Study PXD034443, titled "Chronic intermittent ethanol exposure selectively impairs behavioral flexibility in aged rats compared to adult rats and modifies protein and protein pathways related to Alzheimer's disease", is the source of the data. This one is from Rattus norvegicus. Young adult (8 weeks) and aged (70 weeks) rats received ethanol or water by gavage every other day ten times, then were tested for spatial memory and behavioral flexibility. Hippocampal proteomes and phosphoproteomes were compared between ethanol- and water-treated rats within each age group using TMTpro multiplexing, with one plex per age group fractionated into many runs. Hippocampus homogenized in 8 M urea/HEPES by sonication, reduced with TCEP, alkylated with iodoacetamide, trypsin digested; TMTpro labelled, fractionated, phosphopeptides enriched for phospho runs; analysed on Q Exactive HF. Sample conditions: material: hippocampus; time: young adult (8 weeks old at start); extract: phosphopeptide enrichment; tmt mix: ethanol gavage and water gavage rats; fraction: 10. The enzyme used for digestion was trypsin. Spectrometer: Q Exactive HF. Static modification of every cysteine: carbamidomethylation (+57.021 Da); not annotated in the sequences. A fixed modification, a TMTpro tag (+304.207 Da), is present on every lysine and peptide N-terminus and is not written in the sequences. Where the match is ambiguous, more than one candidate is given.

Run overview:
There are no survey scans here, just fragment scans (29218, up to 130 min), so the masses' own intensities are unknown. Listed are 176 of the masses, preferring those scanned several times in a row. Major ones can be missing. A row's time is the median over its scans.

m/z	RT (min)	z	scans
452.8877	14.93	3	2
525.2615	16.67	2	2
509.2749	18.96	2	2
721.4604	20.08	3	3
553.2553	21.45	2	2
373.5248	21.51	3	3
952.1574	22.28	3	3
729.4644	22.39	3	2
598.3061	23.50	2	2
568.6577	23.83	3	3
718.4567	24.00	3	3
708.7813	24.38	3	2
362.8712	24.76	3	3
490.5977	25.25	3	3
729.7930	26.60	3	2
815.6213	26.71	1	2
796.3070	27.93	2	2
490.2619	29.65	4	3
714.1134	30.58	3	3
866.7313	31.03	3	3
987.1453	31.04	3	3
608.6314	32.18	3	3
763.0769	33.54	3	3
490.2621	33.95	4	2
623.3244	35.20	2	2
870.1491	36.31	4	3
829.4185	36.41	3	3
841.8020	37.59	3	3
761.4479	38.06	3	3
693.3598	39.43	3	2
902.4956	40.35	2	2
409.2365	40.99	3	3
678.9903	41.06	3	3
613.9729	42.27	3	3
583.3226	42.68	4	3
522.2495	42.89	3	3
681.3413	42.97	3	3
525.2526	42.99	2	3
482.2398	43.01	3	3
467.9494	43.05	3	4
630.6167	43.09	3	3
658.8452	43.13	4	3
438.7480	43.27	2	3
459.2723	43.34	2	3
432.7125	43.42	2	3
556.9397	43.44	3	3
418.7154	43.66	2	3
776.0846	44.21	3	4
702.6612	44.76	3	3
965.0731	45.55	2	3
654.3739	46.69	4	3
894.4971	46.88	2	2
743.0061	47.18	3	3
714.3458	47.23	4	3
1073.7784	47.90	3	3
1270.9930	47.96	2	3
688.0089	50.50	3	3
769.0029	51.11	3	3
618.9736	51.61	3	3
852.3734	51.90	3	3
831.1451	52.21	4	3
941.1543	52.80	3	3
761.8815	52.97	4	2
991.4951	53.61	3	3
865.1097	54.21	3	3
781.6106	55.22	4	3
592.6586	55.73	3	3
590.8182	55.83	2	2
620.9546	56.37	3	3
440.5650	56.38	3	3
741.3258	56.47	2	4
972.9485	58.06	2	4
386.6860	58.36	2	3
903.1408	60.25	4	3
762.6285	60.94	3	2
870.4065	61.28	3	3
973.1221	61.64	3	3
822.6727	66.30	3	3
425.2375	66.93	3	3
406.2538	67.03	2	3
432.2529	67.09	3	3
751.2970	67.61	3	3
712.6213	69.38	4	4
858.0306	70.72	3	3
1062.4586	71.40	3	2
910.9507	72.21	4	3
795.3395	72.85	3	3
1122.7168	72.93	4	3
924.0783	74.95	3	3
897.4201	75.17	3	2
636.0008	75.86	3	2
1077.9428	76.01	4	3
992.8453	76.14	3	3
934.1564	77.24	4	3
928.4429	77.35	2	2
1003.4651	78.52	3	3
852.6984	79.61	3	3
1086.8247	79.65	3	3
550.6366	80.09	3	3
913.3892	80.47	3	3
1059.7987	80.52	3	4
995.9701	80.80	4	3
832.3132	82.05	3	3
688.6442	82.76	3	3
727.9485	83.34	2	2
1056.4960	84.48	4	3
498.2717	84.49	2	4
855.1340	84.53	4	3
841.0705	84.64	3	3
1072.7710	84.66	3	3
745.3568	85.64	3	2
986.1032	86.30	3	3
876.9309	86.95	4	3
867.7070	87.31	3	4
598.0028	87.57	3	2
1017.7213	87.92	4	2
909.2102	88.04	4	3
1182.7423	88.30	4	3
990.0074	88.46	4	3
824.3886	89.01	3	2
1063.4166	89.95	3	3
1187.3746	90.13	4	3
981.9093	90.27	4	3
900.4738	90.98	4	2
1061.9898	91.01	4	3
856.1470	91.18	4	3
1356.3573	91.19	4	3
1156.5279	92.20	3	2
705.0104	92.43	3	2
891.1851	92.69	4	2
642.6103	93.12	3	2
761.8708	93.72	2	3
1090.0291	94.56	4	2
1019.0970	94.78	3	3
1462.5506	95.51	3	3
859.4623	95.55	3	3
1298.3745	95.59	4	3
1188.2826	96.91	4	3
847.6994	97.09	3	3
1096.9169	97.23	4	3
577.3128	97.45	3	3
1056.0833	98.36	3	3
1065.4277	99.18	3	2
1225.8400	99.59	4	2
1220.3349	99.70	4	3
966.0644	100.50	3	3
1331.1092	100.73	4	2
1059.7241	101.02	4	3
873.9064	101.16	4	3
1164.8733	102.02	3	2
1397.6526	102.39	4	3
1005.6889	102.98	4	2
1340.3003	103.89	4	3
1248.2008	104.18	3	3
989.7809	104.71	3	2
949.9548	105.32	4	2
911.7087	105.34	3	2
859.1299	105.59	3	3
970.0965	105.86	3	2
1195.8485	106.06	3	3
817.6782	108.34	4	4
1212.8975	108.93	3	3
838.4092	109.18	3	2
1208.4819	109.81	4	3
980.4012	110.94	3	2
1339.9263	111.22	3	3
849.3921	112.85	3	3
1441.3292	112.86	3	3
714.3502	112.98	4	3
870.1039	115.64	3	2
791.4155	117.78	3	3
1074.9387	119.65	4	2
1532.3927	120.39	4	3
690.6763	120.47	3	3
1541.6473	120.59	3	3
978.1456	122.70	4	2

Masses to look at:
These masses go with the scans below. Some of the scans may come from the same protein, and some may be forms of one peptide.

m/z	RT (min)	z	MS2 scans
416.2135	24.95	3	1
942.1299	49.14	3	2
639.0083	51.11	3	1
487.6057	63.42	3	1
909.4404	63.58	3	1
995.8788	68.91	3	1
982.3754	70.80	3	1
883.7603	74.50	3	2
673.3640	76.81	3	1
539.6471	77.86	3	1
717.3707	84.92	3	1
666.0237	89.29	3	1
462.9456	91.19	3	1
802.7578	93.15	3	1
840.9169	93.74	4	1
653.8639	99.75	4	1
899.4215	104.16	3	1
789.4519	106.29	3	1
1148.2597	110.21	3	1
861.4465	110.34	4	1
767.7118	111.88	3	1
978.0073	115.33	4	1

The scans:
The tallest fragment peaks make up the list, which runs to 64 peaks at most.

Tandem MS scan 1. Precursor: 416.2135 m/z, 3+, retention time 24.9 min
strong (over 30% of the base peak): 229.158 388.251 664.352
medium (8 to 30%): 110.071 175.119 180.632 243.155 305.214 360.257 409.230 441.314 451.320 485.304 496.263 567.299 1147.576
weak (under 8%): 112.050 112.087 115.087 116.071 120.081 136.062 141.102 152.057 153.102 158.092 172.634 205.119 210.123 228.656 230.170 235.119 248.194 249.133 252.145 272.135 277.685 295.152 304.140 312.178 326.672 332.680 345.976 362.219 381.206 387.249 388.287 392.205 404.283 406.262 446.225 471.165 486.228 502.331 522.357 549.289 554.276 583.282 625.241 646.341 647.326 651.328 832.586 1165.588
Peak identities:
175.119 → y1+
312.178 → y2+
409.230 → y3+
205.119 → y3++
496.263 → y4+
567.299 → y5+
664.352 → y6+
332.680 → y6++
381.206 → y7++
486.228 → b1+
583.282 → b2+
158.092 → y1-NH3+
295.152 → y2-NH3+
392.205 → y3-NH3+
549.289 → y5-H2O+
646.341 → y6-H2O+
647.326 → y6-NH3+
485.304 → b2-H3PO4+
110.071 → imm. H
112.087 → imm. R-NH3
305.214 → tag ion
Sequence: T[Phospho]PPASPHR
Confidence in the match: near certain
Alternative assignments: nothing close
Protein: Enhancer trap locus 4 (Etl4, A0A8I6GEH8)

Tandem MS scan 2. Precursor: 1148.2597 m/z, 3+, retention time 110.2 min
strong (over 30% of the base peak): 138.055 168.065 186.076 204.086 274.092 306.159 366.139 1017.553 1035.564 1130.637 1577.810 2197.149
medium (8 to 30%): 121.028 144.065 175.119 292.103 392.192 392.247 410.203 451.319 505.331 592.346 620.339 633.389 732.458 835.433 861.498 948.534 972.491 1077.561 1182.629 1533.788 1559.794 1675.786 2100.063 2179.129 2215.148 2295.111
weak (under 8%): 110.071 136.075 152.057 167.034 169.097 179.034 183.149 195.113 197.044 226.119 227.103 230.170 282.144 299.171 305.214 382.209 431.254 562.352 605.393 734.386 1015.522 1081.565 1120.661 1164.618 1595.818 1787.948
Peak identities:
175.119 → y1+
306.159 → y2+
734.386 → y6+
835.433 → y7+
972.491 → y8+
1182.629 → y10+
1675.786 → y15+
2295.111 → y21+
392.247 → b1+
505.331 → b2+
562.352 → b3+
633.389 → b4+
732.458 → b5+
861.498 → b6+
948.534 → b7+
1035.564 → b8+
1164.618 → y10-H2O+
1577.810 → y15-H3PO4+
1787.948 → y17-H3PO4+
2197.149 → y21-H3PO4+
1017.553 → b8-H2O+
1130.637 → b9-H2O+
605.393 → a4+
169.097 → internal-PA
195.113 → internal-PP
226.119 → internal-QP
282.144 → internal-PPS
410.203 → internal-PPSQ
620.339 → internal-PPSQPL
110.071 → imm. H
305.214 → tag ion
Sequence: SLGAVESSLPPSQPLPAGTS[Phospho]PIHTSLLDMR
Confidence in the match: very likely
Alternative assignments: SLGAVESSLPPSQPLPAGT[Phospho]SPIHTSLLDMR (long shot)
Protein: Enhancer trap locus 4 (Etl4, A0A8I6GEH8)

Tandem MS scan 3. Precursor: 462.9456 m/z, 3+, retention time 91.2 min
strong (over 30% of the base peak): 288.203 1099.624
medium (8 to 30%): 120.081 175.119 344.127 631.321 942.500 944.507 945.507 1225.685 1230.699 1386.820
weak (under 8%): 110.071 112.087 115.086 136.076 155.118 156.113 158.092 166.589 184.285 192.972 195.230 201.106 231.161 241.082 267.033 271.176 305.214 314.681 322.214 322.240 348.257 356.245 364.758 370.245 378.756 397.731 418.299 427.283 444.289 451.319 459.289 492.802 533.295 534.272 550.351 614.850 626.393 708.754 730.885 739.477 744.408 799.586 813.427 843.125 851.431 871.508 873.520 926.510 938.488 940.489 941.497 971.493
Peak identities:
175.119 → y1+
288.203 → y2+
534.272 → y4+
631.321 → y5+
744.408 → y6+
813.427 → y7+
926.510 → y8+
231.161 → b1++
322.214 → b3++
378.756 → b4++
427.283 → b5++
492.802 → b6++
1099.624 → b7+
158.092 → y1-NH3+
271.176 → y2-NH3+
626.393 → b3-NH3+
739.477 → b4-NH3+
370.245 → b4-NH3++
1386.820 → precursor+
344.127 → internal-PMD
112.087 → imm. R-NH3
305.214 → tag ion
Sequence: RLS[Dehydrated]LPMDIR
Confidence in the match: very likely
Alternative assignments: nothing close
Protein: Cyclin-dependent kinase 18 (Cdk18, O35832)

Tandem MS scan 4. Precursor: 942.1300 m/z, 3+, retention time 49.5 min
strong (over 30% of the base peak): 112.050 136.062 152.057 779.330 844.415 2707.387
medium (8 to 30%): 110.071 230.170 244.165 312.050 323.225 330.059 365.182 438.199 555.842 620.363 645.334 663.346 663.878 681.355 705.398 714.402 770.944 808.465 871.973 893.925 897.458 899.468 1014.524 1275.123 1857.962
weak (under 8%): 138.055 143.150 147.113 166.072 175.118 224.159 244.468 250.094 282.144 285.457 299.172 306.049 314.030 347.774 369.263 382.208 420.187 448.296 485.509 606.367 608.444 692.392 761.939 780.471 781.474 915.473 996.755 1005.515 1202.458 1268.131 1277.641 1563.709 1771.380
Peak identities: none made
Sequence: none found

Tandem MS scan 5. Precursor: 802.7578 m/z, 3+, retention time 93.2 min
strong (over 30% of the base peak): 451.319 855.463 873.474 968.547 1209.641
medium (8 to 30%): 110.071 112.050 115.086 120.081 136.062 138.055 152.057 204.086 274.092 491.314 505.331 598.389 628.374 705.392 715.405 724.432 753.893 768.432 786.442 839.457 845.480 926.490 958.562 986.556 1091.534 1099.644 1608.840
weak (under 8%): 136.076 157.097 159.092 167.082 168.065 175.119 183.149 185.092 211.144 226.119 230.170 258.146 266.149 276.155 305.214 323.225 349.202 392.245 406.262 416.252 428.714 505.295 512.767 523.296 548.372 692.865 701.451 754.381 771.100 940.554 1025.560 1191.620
Peak identities:
451.319 → y1+
598.389 → y2+
392.245 → b1+
491.314 → b2+
628.374 → b3+
715.405 → b4+
786.442 → b5+
873.474 → b6+
986.556 → b7+
1099.644 → b8+
724.432 → y4-H2O+
839.457 → y5-H2O+
926.490 → y6-H2O+
1025.560 → y7-H2O+
1209.641 → y9-H3PO4+
349.202 → b4-H2O++
768.432 → b5-H2O+
855.463 → b6-H2O+
968.547 → b7-H2O+
845.480 → a6+
958.562 → a7+
183.149 → internal-IP-CO
211.144 → internal-IP
110.071 → imm. H
120.081 → imm. F
305.214 → tag ion
Sequence: SVHSASLIPS[Phospho]VSN[Deamidated]GSFK
Confidence in the match: very likely
Alternative assignments: nothing close
Protein: Enhancer trap locus 4 (Etl4, A0A8I6GEH8)

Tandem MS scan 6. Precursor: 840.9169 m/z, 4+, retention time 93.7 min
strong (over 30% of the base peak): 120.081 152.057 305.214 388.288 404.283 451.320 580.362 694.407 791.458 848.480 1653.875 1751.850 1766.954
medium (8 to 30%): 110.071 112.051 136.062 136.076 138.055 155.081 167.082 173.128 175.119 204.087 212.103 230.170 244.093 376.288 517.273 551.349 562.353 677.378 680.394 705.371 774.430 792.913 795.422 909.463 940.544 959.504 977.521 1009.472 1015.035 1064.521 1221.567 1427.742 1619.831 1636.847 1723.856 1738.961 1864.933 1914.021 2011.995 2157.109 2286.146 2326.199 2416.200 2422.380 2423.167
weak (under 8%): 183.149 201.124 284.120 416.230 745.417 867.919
Peak identities:
451.320 → y1+
580.362 → y2+
694.407 → y3+
791.458 → y4+
848.480 → y5+
977.521 → y6+
404.283 → b1+
551.349 → b2+
680.394 → b3+
795.422 → b4+
909.463 → b5+
1751.850 → b9+
1864.933 → b10+
2011.995 → b11+
562.353 → y2-H2O+
677.378 → y3-NH3+
774.430 → y4-NH3+
416.230 → y5-NH3++
959.504 → y6-H2O+
1221.567 → b8-H3PO4+
1653.875 → b9-H3PO4+
867.919 → b9-NH3++
1766.954 → b10-H3PO4+
1914.021 → b11-H3PO4+
2157.109 → b13-H3PO4+
2286.146 → b14-H3PO4+
376.288 → a1+
1723.856 → a9+
155.081 → internal-GP
212.103 → internal-PN
244.093 → internal-NE
120.081 → imm. F
305.214 → tag ion
Sequence: VFEDNS[Phospho]NEKLFNEEEGPNEK
Confidence in the match: near certain
Alternative assignments: nothing close
Protein: 17S U2 SnRNP complex component HTATSF1 (Htatsf1, A6KSQ2)

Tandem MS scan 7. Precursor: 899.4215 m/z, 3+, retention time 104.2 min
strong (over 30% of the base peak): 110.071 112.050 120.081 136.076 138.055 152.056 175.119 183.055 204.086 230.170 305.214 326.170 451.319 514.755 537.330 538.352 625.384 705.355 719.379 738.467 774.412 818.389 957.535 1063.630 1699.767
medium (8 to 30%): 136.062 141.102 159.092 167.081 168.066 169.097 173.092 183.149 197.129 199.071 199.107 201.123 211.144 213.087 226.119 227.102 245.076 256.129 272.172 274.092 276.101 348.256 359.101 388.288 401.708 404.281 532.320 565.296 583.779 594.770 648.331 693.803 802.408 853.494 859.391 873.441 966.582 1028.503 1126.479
Peak identities:
451.319 → y1+
538.352 → y2+
625.384 → y3+
738.467 → y4+
853.494 → y5+
966.582 → y6+
1063.630 → y7+
532.320 → y7++
565.296 → b2+
1126.479 → b7+
705.355 → b4-H3PO4+
802.408 → b5-H3PO4+
1028.503 → b7-H3PO4+
326.170 → internal-PLD
305.214 → tag ion
Sequence: EMAS[Phospho]PPECSEMPLDLSSK
Confidence in the match: near certain
Alternative assignments: nothing close
Protein: BCL6 co-repressor-like 1 (Bcorl1, A0ABK0L433)

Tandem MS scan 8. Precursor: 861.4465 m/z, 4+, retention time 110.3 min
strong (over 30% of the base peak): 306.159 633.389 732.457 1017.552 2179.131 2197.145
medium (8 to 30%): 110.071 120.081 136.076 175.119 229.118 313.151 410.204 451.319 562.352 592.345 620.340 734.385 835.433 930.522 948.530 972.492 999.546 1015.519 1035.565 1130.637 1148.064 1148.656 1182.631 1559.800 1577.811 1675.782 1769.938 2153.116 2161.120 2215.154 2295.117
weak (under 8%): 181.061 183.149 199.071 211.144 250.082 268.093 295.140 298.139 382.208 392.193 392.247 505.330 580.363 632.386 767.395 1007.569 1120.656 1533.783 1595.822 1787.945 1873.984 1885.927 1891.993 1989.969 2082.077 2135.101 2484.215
Same neutral mass as scan 2, at another charge and at about the same time. Recurring here: that scan's y1+, y2+, y6+, y7+, y8+, y10+, y15+ and y21+.
Peak identities:
175.119 → y1+
306.159 → y2+
734.385 → y6+
835.433 → y7+
972.492 → y8+
1182.631 → y10+
1675.782 → y15+
1885.927 → y17+
2295.117 → y21+
1148.064 → y21++
392.247 → b1+
505.330 → b2+
562.352 → b3+
633.389 → b4+
732.457 → b5+
948.530 → b7+
1035.565 → b8+
1148.656 → b9+
1577.811 → y15-H3PO4+
1787.945 → y17-H3PO4+
2197.145 → y21-H3PO4+
930.522 → b7-H2O+
1017.552 → b8-H2O+
1130.637 → b9-H2O+
1007.569 → a8+
1120.656 → a9+
183.149 → internal-LP-CO
211.144 → internal-LP
229.118 → internal-VE
295.140 → internal-PSQ-H2O
313.151 → internal-PSQ
410.204 → internal-PPSQ
620.340 → internal-PPSQPL
110.071 → imm. H
Sequence: SLGAVESSLPPSQPLPAGTS[Phospho]PIHTSLLDMR
Confidence in the match: very likely
Alternative assignments: SLGAVESSLPPSQPLPAGT[Phospho]SPIHTSLLDMR (long shot)
Protein: Enhancer trap locus 4 (Etl4, A0A8I6GEH8)

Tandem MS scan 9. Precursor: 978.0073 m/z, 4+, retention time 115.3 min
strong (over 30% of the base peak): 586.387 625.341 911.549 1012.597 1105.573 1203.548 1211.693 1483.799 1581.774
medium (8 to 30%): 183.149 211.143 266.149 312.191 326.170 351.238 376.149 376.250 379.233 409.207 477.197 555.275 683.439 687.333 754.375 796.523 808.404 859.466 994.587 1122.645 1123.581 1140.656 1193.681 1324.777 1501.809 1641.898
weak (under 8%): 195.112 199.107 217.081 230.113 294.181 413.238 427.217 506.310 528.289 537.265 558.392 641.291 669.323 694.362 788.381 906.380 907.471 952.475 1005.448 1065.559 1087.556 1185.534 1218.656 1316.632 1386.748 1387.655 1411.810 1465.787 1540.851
Peak identities:
528.289 → y5+
625.341 → y6+
906.380 → y8+
1005.448 → y9+
1203.548 → y11+
1316.632 → y12+
1581.774 → y15+
376.250 → b1+
586.387 → b3+
683.439 → b4+
796.523 → b5+
911.549 → b6+
1012.597 → b7+
1140.656 → b8+
1211.693 → b9+
1324.777 → b10+
1411.810 → b11+
1540.851 → b12+
1641.898 → b13+
694.362 → y7-H3PO4+
808.404 → y8-H3PO4+
907.471 → y9-H3PO4+
1105.573 → y11-H3PO4+
1185.534 → y11-H2O+
1218.656 → y12-H3PO4+
1386.748 → y14-H3PO4+
1483.799 → y15-H3PO4+
994.587 → b7-H2O+
1122.645 → b8-H2O+
1193.681 → b9-H2O+
558.392 → a3+
183.149 → internal-PL-CO
195.112 → internal-PP
199.107 → internal-TP
211.143 → internal-PL
217.081 → internal-DT
230.113 → internal-TQ
266.149 → internal-PPA
294.181 → internal-TPL-H2O
312.191 → internal-TPL
326.170 → internal-PLD
376.149 → internal-PYD
379.233 → internal-PPAL
413.238 → internal-TPLT
427.217 → internal-PLDT
477.197 → internal-TPYD
555.275 → internal-PLDTQ
641.291 → internal-PYDPPA
687.333 → internal-PLTPYD
Sequence: APLPLDTQALSETPLTPYDPPALPTVNS[Phospho]PPGQAR
Confidence in the match: near certain
Alternative assignments: nothing close
Protein: Rho guanine nucleotide exchange factor 25 (Arhgef25, Q6P720)

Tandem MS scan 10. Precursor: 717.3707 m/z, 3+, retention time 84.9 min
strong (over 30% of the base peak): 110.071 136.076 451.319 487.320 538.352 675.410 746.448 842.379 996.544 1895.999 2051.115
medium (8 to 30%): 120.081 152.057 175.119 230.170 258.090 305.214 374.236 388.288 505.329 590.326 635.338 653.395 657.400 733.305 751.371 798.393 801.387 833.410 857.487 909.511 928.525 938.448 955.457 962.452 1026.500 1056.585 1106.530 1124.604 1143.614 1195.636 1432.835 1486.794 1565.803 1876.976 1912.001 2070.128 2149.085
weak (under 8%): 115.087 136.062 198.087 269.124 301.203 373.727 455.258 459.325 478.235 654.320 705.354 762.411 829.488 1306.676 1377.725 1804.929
Peak identities:
451.319 → y1+
538.352 → y2+
675.410 → y3+
746.448 → y4+
373.727 → y4++
909.511 → y5+
455.258 → y5++
996.544 → y6+
1124.604 → y7+
1195.636 → y8+
1565.803 → y11+
842.379 → b4+
955.457 → b5+
1026.500 → b6+
657.400 → y3-H2O+
487.320 → b2-H3PO4+
857.487 → b5-H3PO4+
928.525 → b6-H3PO4+
1056.585 → b7-H3PO4+
1143.614 → b8-H3PO4+
1306.676 → b9-H3PO4+
1377.725 → b10-H3PO4+
258.090 → internal-PC
110.071 → imm. H
136.076 → imm. Y
305.214 → tag ion
Sequence: S[Phospho]LPCLAQSYAHSK
Confidence in the match: near certain
Alternative assignments: nothing close
Protein: Anoctamin (Ano3, F1M0A0)

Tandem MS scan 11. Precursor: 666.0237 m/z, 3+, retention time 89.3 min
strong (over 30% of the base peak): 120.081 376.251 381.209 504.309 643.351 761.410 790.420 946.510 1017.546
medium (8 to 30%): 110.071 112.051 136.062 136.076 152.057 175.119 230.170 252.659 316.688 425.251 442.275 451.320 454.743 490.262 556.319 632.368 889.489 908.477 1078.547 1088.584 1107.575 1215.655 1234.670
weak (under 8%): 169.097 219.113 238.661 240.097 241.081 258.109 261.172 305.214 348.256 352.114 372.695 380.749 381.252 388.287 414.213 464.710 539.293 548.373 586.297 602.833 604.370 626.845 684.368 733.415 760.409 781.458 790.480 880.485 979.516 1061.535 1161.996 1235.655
Peak identities:
175.119 → y1+
442.275 → y4+
556.319 → y5+
643.351 → y6+
790.420 → y7+
889.489 → y8+
946.510 → y9+
1017.546 → y10+
1088.584 → y11+
1235.655 → y12+
376.251 → b1+
504.309 → b2+
632.368 → b3+
761.410 → b4+
908.477 → b5+
979.516 → b6+
1107.575 → b8+
425.251 → y4-NH3+
539.293 → y5-NH3+
348.256 → a1+
604.370 → a3+
733.415 → a4+
880.485 → a5+
169.097 → internal-PA
219.113 → internal-FA
240.097 → internal-QE-H2O
258.109 → internal-QE
120.081 → imm. F
305.214 → tag ion
Sequence: AQQEFAAGVFSNPAVR
Confidence in the match: near certain
Alternative assignments: nothing close
Protein: Secretory carrier-associated membrane protein (Scamp3, E9PTW1)

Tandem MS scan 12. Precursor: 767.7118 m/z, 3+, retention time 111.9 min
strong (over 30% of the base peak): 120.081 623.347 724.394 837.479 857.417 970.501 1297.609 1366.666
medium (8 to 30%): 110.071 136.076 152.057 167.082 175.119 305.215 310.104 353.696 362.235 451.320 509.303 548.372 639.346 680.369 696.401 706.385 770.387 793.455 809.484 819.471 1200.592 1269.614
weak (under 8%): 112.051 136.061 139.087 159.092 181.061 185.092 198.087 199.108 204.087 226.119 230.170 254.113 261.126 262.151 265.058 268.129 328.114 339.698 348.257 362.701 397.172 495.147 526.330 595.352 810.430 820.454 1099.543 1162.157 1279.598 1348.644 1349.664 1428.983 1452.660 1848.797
Peak identities:
175.119 → y1+
262.151 → y2+
639.346 → y5+
770.387 → y6+
857.417 → y7+
970.501 → y8+
1099.543 → y9+
1200.592 → y10+
362.235 → b1+
509.303 → b2+
623.347 → b3+
724.394 → b4+
837.479 → b5+
1269.614 → y11-H3PO4+
1366.666 → y12-H3PO4+
706.385 → b4-H2O+
819.471 → b5-H2O+
820.454 → b5-NH3+
595.352 → a3+
696.401 → a4+
809.484 → a5+
265.058 → internal-PS[Phospho]
495.147 → internal-PS[Phospho]TE
120.081 → imm. F
136.076 → imm. Y
305.215 → tag ion
Sequence: GFNTLPS[Phospho]TEISMYTLSR
Confidence in the match: near certain
Alternative assignments: nothing close
Protein: Voltage-dependent calcium channel gamma-2 subunit (Cacng2, Q71RJ2)

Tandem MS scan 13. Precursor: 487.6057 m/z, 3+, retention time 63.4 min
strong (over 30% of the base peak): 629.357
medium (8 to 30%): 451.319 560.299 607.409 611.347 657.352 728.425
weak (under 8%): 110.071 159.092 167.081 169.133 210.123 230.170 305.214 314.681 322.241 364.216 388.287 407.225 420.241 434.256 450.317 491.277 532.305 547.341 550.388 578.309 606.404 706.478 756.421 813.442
Peak identities:
451.319 → y1+
550.388 → y2+
607.409 → y3+
706.478 → y4+
420.241 → b1+
491.277 → b2+
560.299 → b3-H3PO4+
657.352 → b4-H3PO4+
756.421 → b5-H3PO4+
813.442 → b6-H3PO4+
305.214 → tag ion
Sequence: DAS[Phospho]PVGVK
Confidence in the match: near certain
Alternative assignments: nothing close
Protein: Voltage-dependent calcium channel gamma-2 subunit (Cacng2, Q71RJ2)

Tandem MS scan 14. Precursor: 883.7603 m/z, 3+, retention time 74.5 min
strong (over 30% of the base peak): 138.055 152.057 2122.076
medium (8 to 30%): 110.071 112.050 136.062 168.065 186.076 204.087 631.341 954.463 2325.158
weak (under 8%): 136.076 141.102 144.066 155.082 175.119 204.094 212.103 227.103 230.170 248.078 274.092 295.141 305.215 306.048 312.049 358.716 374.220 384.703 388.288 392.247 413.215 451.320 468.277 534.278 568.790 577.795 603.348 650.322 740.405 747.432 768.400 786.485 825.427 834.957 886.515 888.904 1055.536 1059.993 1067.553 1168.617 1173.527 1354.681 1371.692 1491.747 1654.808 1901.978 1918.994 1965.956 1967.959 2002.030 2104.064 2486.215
Peak identities:
175.119 → y1+
468.277 → b1+
631.341 → b2+
768.400 → b3+
384.703 → b3++
825.427 → b4+
413.215 → b4++
954.463 → b5+
1067.553 → b6+
534.278 → b6++
577.795 → b7++
568.790 → b7-H2O++
650.322 → b8-H2O++
603.348 → a2+
740.405 → a3+
138.055 → oxonium HexNAc fragment
144.066 → oxonium HexNAc fragment
168.065 → oxonium HexNAc-2H2O
186.076 → oxonium HexNAc-H2O
204.087 → oxonium HexNAc
1918.994 → Y0+
2122.076 → Y1+
2325.158 → Y2+
110.071 → imm. H
136.076 → imm. Y
305.215 → tag ion
Sequence: YYHGELSYLN[Glycan:HexNAc2Hex2]VTR
Confidence in the match: very likely
Alternative assignments: nothing close
Protein: Cathepsin D (Ctsd, P24268)

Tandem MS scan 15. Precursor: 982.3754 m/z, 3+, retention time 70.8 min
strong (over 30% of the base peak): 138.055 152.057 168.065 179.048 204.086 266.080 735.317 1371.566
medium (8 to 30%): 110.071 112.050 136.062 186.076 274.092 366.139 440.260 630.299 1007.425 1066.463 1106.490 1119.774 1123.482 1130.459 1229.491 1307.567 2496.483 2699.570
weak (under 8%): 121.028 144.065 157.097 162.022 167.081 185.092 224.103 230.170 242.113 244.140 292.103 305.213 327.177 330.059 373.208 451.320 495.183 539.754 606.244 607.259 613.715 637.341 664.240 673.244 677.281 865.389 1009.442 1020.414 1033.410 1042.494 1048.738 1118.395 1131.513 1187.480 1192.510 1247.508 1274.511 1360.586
Peak identities: none made
Sequence: no confident match

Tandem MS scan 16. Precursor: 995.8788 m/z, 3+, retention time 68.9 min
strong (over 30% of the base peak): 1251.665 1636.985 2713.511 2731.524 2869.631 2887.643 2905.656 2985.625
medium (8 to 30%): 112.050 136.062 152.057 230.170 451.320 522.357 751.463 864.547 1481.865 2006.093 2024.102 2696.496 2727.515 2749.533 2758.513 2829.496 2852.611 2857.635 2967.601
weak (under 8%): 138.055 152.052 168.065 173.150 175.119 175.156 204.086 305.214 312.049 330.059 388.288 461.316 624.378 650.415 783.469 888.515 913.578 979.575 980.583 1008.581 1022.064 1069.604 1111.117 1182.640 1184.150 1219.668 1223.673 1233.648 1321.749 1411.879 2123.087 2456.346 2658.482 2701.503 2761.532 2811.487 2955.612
Peak identities:
451.320 → y1+
522.357 → y2+
650.415 → y3+
751.463 → y4+
864.547 → y5+
979.575 → y6+
1411.879 → y7+
1636.985 → y9+
461.316 → b1+
624.378 → b2+
1008.581 → b6+
1182.640 → b8+
1251.665 → b9-H3PO4+
2024.102 → b13-H3PO4+
980.583 → a6+
2985.625 → precursor+
305.214 → tag ion
Sequence: RYPSSISSS[Phospho]PQKDLTQAK
Confidence in the match: near certain
Alternative assignments: nothing close
Protein: Ubiquitin associated protein 2-like (Ubap2l, A0A8I5ZUK2)

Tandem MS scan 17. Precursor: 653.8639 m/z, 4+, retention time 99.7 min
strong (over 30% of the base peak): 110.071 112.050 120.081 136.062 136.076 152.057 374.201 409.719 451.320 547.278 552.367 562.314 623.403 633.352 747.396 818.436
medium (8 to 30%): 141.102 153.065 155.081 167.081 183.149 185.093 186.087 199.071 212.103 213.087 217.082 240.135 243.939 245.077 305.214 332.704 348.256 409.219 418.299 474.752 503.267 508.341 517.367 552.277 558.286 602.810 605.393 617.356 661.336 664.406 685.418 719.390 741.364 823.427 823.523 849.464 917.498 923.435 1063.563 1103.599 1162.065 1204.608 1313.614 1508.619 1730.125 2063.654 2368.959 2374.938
Peak identities:
451.320 → y1+
552.367 → y2+
623.403 → y3+
823.523 → y5+
562.314 → b2+
633.352 → b3+
747.396 → b4+
818.436 → b5+
917.498 → b6+
1204.608 → b9+
605.393 → y3-H2O+
305.214 → tag ion
Sequence: EQANAVSEAVVSSVNTVATK
Confidence in the match: near certain
Alternative assignments: nothing close
Protein: Gamma-synuclein (Sncg, Q63544)

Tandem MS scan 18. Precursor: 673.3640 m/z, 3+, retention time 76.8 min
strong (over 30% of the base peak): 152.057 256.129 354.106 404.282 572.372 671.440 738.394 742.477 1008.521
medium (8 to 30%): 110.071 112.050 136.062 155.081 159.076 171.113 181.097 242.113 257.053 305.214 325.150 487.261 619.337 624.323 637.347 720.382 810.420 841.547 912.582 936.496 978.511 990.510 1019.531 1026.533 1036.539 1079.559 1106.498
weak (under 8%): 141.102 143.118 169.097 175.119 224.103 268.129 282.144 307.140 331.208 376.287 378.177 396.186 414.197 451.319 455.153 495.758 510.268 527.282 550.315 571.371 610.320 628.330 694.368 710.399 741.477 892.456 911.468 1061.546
Peak identities:
175.119 → y1+
331.208 → y3+
1106.498 → y10+
404.282 → b1+
572.372 → b3+
671.440 → b4+
742.477 → b5+
841.547 → b6+
912.582 → b7+
487.261 → y5-H3PO4+
624.323 → y6-H3PO4+
810.420 → y8-H3PO4+
911.468 → y9-H3PO4+
1008.521 → y10-H3PO4+
1079.559 → y11-H3PO4+
376.287 → a1+
141.102 → internal-PA-CO
143.118 → internal-AV-CO
169.097 → internal-PA
171.113 → internal-AV
354.106 → internal-S[Phospho]SV
110.071 → imm. H
305.214 → tag ion
Sequence: VPAVAVAPTSVHS[Phospho]SVGR
Confidence in the match: toss-up
Alternative assignments: VPAVAVAPTSVHSS[Phospho]VGR (toss-up)
Protein: Ribosome-binding protein 1 (Rrbp1, F1M853)

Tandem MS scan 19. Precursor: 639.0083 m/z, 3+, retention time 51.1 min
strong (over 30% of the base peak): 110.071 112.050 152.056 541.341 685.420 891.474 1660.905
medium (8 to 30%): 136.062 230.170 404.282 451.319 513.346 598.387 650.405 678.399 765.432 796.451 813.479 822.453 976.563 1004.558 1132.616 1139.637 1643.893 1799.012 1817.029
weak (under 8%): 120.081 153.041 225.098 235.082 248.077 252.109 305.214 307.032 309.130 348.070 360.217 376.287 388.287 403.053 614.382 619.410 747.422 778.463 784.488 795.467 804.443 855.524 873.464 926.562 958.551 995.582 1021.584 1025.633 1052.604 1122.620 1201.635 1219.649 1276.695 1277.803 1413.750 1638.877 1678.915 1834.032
Peak identities:
451.319 → y1+
598.387 → y2+
685.420 → y3+
813.479 → y4+
926.562 → y5+
404.282 → b1+
541.341 → b2+
678.399 → b3+
765.432 → b4+
822.453 → b5+
795.467 → y4-H2O+
796.451 → y4-NH3+
995.582 → y6-H3PO4+
1052.604 → y7-H3PO4+
1139.637 → y8-H3PO4+
1276.695 → y9-H3PO4+
1413.750 → y10-H3PO4+
747.422 → b4-H2O+
804.443 → b5-H2O+
891.474 → b6-H3PO4+
1004.558 → b7-H3PO4+
1132.616 → b8-H3PO4+
1219.649 → b9-H3PO4+
376.287 → a1+
513.346 → a2+
650.405 → a3+
225.098 → internal-HS
110.071 → imm. H
120.081 → imm. F
305.214 → tag ion
Sequence: VHHSGS[Phospho]IQSFK
Confidence in the match: near certain
Alternative assignments: nothing close
Protein: Anoctamin (Ano3, F1M0A0)

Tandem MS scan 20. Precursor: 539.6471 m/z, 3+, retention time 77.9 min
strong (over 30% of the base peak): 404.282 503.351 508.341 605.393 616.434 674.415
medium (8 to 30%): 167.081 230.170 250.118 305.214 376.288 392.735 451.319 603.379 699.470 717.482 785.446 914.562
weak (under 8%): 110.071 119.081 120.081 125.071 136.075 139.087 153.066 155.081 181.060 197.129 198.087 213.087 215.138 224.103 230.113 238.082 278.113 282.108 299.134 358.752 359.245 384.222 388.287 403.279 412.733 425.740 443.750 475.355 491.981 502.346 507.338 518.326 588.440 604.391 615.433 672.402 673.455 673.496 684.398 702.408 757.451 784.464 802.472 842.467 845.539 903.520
Peak identities:
451.319 → y1+
508.341 → y2+
605.393 → y3+
404.282 → b1+
503.351 → b2+
616.434 → b3+
717.482 → b4+
845.539 → b5+
674.415 → y4-H3PO4+
802.472 → y5-H3PO4+
903.520 → y6-H3PO4+
699.470 → b4-H2O+
914.562 → b6-H3PO4+
376.288 → a1+
475.355 → a2+
588.440 → a3+
155.081 → internal-PG
197.129 → internal-IT-H2O
215.138 → internal-IT
230.113 → internal-TQ
305.214 → tag ion
Sequence: VVITQS[Phospho]PGK
Confidence in the match: near certain
Alternative assignments: nothing close
Protein: Transmembrane protein 185A (Tmem185a, A0ABK0LVJ2)

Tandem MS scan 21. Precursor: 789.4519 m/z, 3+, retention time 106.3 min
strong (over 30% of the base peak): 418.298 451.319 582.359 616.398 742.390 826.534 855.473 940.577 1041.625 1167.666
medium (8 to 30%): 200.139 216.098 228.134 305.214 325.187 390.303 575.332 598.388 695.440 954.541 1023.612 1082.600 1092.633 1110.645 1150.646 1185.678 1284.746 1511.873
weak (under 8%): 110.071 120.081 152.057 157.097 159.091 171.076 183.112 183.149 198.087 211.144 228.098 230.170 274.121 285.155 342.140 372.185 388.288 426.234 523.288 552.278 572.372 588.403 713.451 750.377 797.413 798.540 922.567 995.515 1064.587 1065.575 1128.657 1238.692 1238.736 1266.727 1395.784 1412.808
Peak identities:
451.319 → y1+
582.359 → y2+
742.390 → y3+
855.473 → y4+
954.541 → y5+
1082.600 → y6+
1238.692 → y8+
418.298 → b1+
616.398 → b3+
713.451 → b4+
826.534 → b5+
940.577 → b6+
1041.625 → b7+
1128.657 → b8+
1185.678 → b9+
1284.746 → b10+
1412.808 → b11+
1511.873 → b12+
1065.575 → y6-NH3+
598.388 → b3-H2O+
695.440 → b4-H2O+
922.567 → b6-H2O+
1023.612 → b7-H2O+
1110.645 → b8-H2O+
1167.666 → b9-H2O+
1266.727 → b10-H2O+
1395.784 → b11-NH3+
390.303 → a1+
588.403 → a3+
798.540 → a5+
157.097 → internal-GV
183.149 → internal-PL-CO
198.087 → internal-NT-H2O
200.139 → internal-LN-CO
211.144 → internal-PL
216.098 → internal-NT
228.134 → internal-LN
274.121 → internal-IC
285.155 → internal-GVQ
325.187 → internal-PLN
372.185 → internal-SGVQ
426.234 → internal-TPLN
523.288 → internal-PTPLN
305.214 → tag ion
Sequence: IPTPLNTSGVQVICMK
Confidence in the match: near certain
Alternative assignments: nothing close
Protein: AP-2 complex subunit mu (Ap2m1, P84092)

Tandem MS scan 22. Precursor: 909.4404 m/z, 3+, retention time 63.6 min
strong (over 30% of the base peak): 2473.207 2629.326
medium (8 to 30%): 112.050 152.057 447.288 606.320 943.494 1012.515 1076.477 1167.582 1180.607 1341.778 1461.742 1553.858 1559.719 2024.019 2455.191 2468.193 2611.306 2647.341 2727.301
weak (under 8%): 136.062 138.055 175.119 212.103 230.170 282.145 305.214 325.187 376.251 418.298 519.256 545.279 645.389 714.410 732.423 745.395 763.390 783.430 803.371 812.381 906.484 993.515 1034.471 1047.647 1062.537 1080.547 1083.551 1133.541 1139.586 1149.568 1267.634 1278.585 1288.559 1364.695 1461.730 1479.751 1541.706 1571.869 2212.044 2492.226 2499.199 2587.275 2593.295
Peak identities:
175.119 → y1+
545.279 → y5+
745.395 → y7+
943.494 → y9+
1278.585 → y12+
1559.719 → y15+
376.251 → b1+
447.288 → b2+
645.389 → b4+
732.423 → b5+
906.484 → b7+
993.515 → b8+
1080.547 → b9+
1167.582 → b10+
1012.515 → y10-H3PO4+
1083.551 → y11-H3PO4+
1180.607 → y12-H3PO4+
1267.634 → y13-H3PO4+
1364.695 → y14-H3PO4+
1461.742 → y15-H3PO4+
1541.706 → y15-H2O+
714.410 → b5-H2O+
1062.537 → b9-H2O+
1149.568 → b10-H2O+
1139.586 → a10+
282.145 → internal-SPP
305.214 → tag ion
Sequence: AAPTSSSSSSPPSPAS[Phospho]PTSLNQGAR
Confidence in the match: near certain
Alternative assignments: nothing close
Protein: Enhancer trap locus 4 (Etl4, A0A8I6GEH8)

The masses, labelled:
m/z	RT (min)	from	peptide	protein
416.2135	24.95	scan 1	T[Phospho]PPASPHR	Etl4
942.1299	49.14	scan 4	unknown	-
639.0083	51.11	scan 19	VHHSGS[Phospho]IQSFK	Ano3
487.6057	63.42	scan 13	DAS[Phospho]PVGVK	Cacng2
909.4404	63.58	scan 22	AAPTSSSSSSPPSPAS[Phospho]PTSLNQGAR	Etl4
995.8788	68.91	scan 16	RYPSSISSS[Phospho]PQKDLTQAK	Ubap2l
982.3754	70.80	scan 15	unknown	-
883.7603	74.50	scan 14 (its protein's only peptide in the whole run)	YYHGELSYLN[Glycan:HexNAc2Hex2]VTR	Ctsd (rests on one peptide)
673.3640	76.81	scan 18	VPAVAVAPTSVHS[Phospho]SVGR (site uncertain)	Rrbp1
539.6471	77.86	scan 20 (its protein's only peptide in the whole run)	VVITQS[Phospho]PGK	Tmem185a (rests on one peptide)
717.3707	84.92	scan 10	S[Phospho]LPCLAQSYAHSK	Ano3
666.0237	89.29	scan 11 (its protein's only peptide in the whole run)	AQQEFAAGVFSNPAVR	Scamp3 (rests on one peptide)
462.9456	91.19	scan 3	RLS[Dehydrated]LPMDIR	Cdk18
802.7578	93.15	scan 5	SVHSASLIPS[Phospho]VSN[Deamidated]GSFK	Etl4
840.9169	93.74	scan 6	VFEDNS[Phospho]NEKLFNEEEGPNEK	Htatsf1
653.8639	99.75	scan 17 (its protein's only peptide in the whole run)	EQANAVSEAVVSSVNTVATK	Sncg (rests on one peptide)
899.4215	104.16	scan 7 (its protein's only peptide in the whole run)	EMAS[Phospho]PPECSEMPLDLSSK	Bcorl1 (rests on one peptide)
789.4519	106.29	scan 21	IPTPLNTSGVQVICMK	Ap2m1
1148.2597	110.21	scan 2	SLGAVESSLPPSQPLPAGTS[Phospho]PIHTSLLDMR (site uncertain)	Etl4
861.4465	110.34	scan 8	SLGAVESSLPPSQPLPAGTS[Phospho]PIHTSLLDMR (site uncertain)	Etl4
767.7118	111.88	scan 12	GFNTLPS[Phospho]TEISMYTLSR	Cacng2
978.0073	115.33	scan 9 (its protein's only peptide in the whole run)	APLPLDTQALSETPLTPYDPPALPTVNS[Phospho]PPGQAR	Arhgef25 (rests on one peptide)

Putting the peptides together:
- Scans 1, 2, 5, 8 and 22: 4 peptides of Enhancer trap locus 4 (Etl4, A0A8I6GEH8). These scans cover residues 522-529, 673-702, 1896-1912 and 1936-1960 of its 1992 residues.
- Scans 10 and 19: 2 peptides of Anoctamin (Ano3, F1M0A0). These scans cover residues 2-12 and 36-48 of its 981 residues.
- Scans 12 and 13: 2 peptides of Voltage-dependent calcium channel gamma-2 subunit (Cacng2, Q71RJ2). These scans cover residues 251-275 of its 323 residues.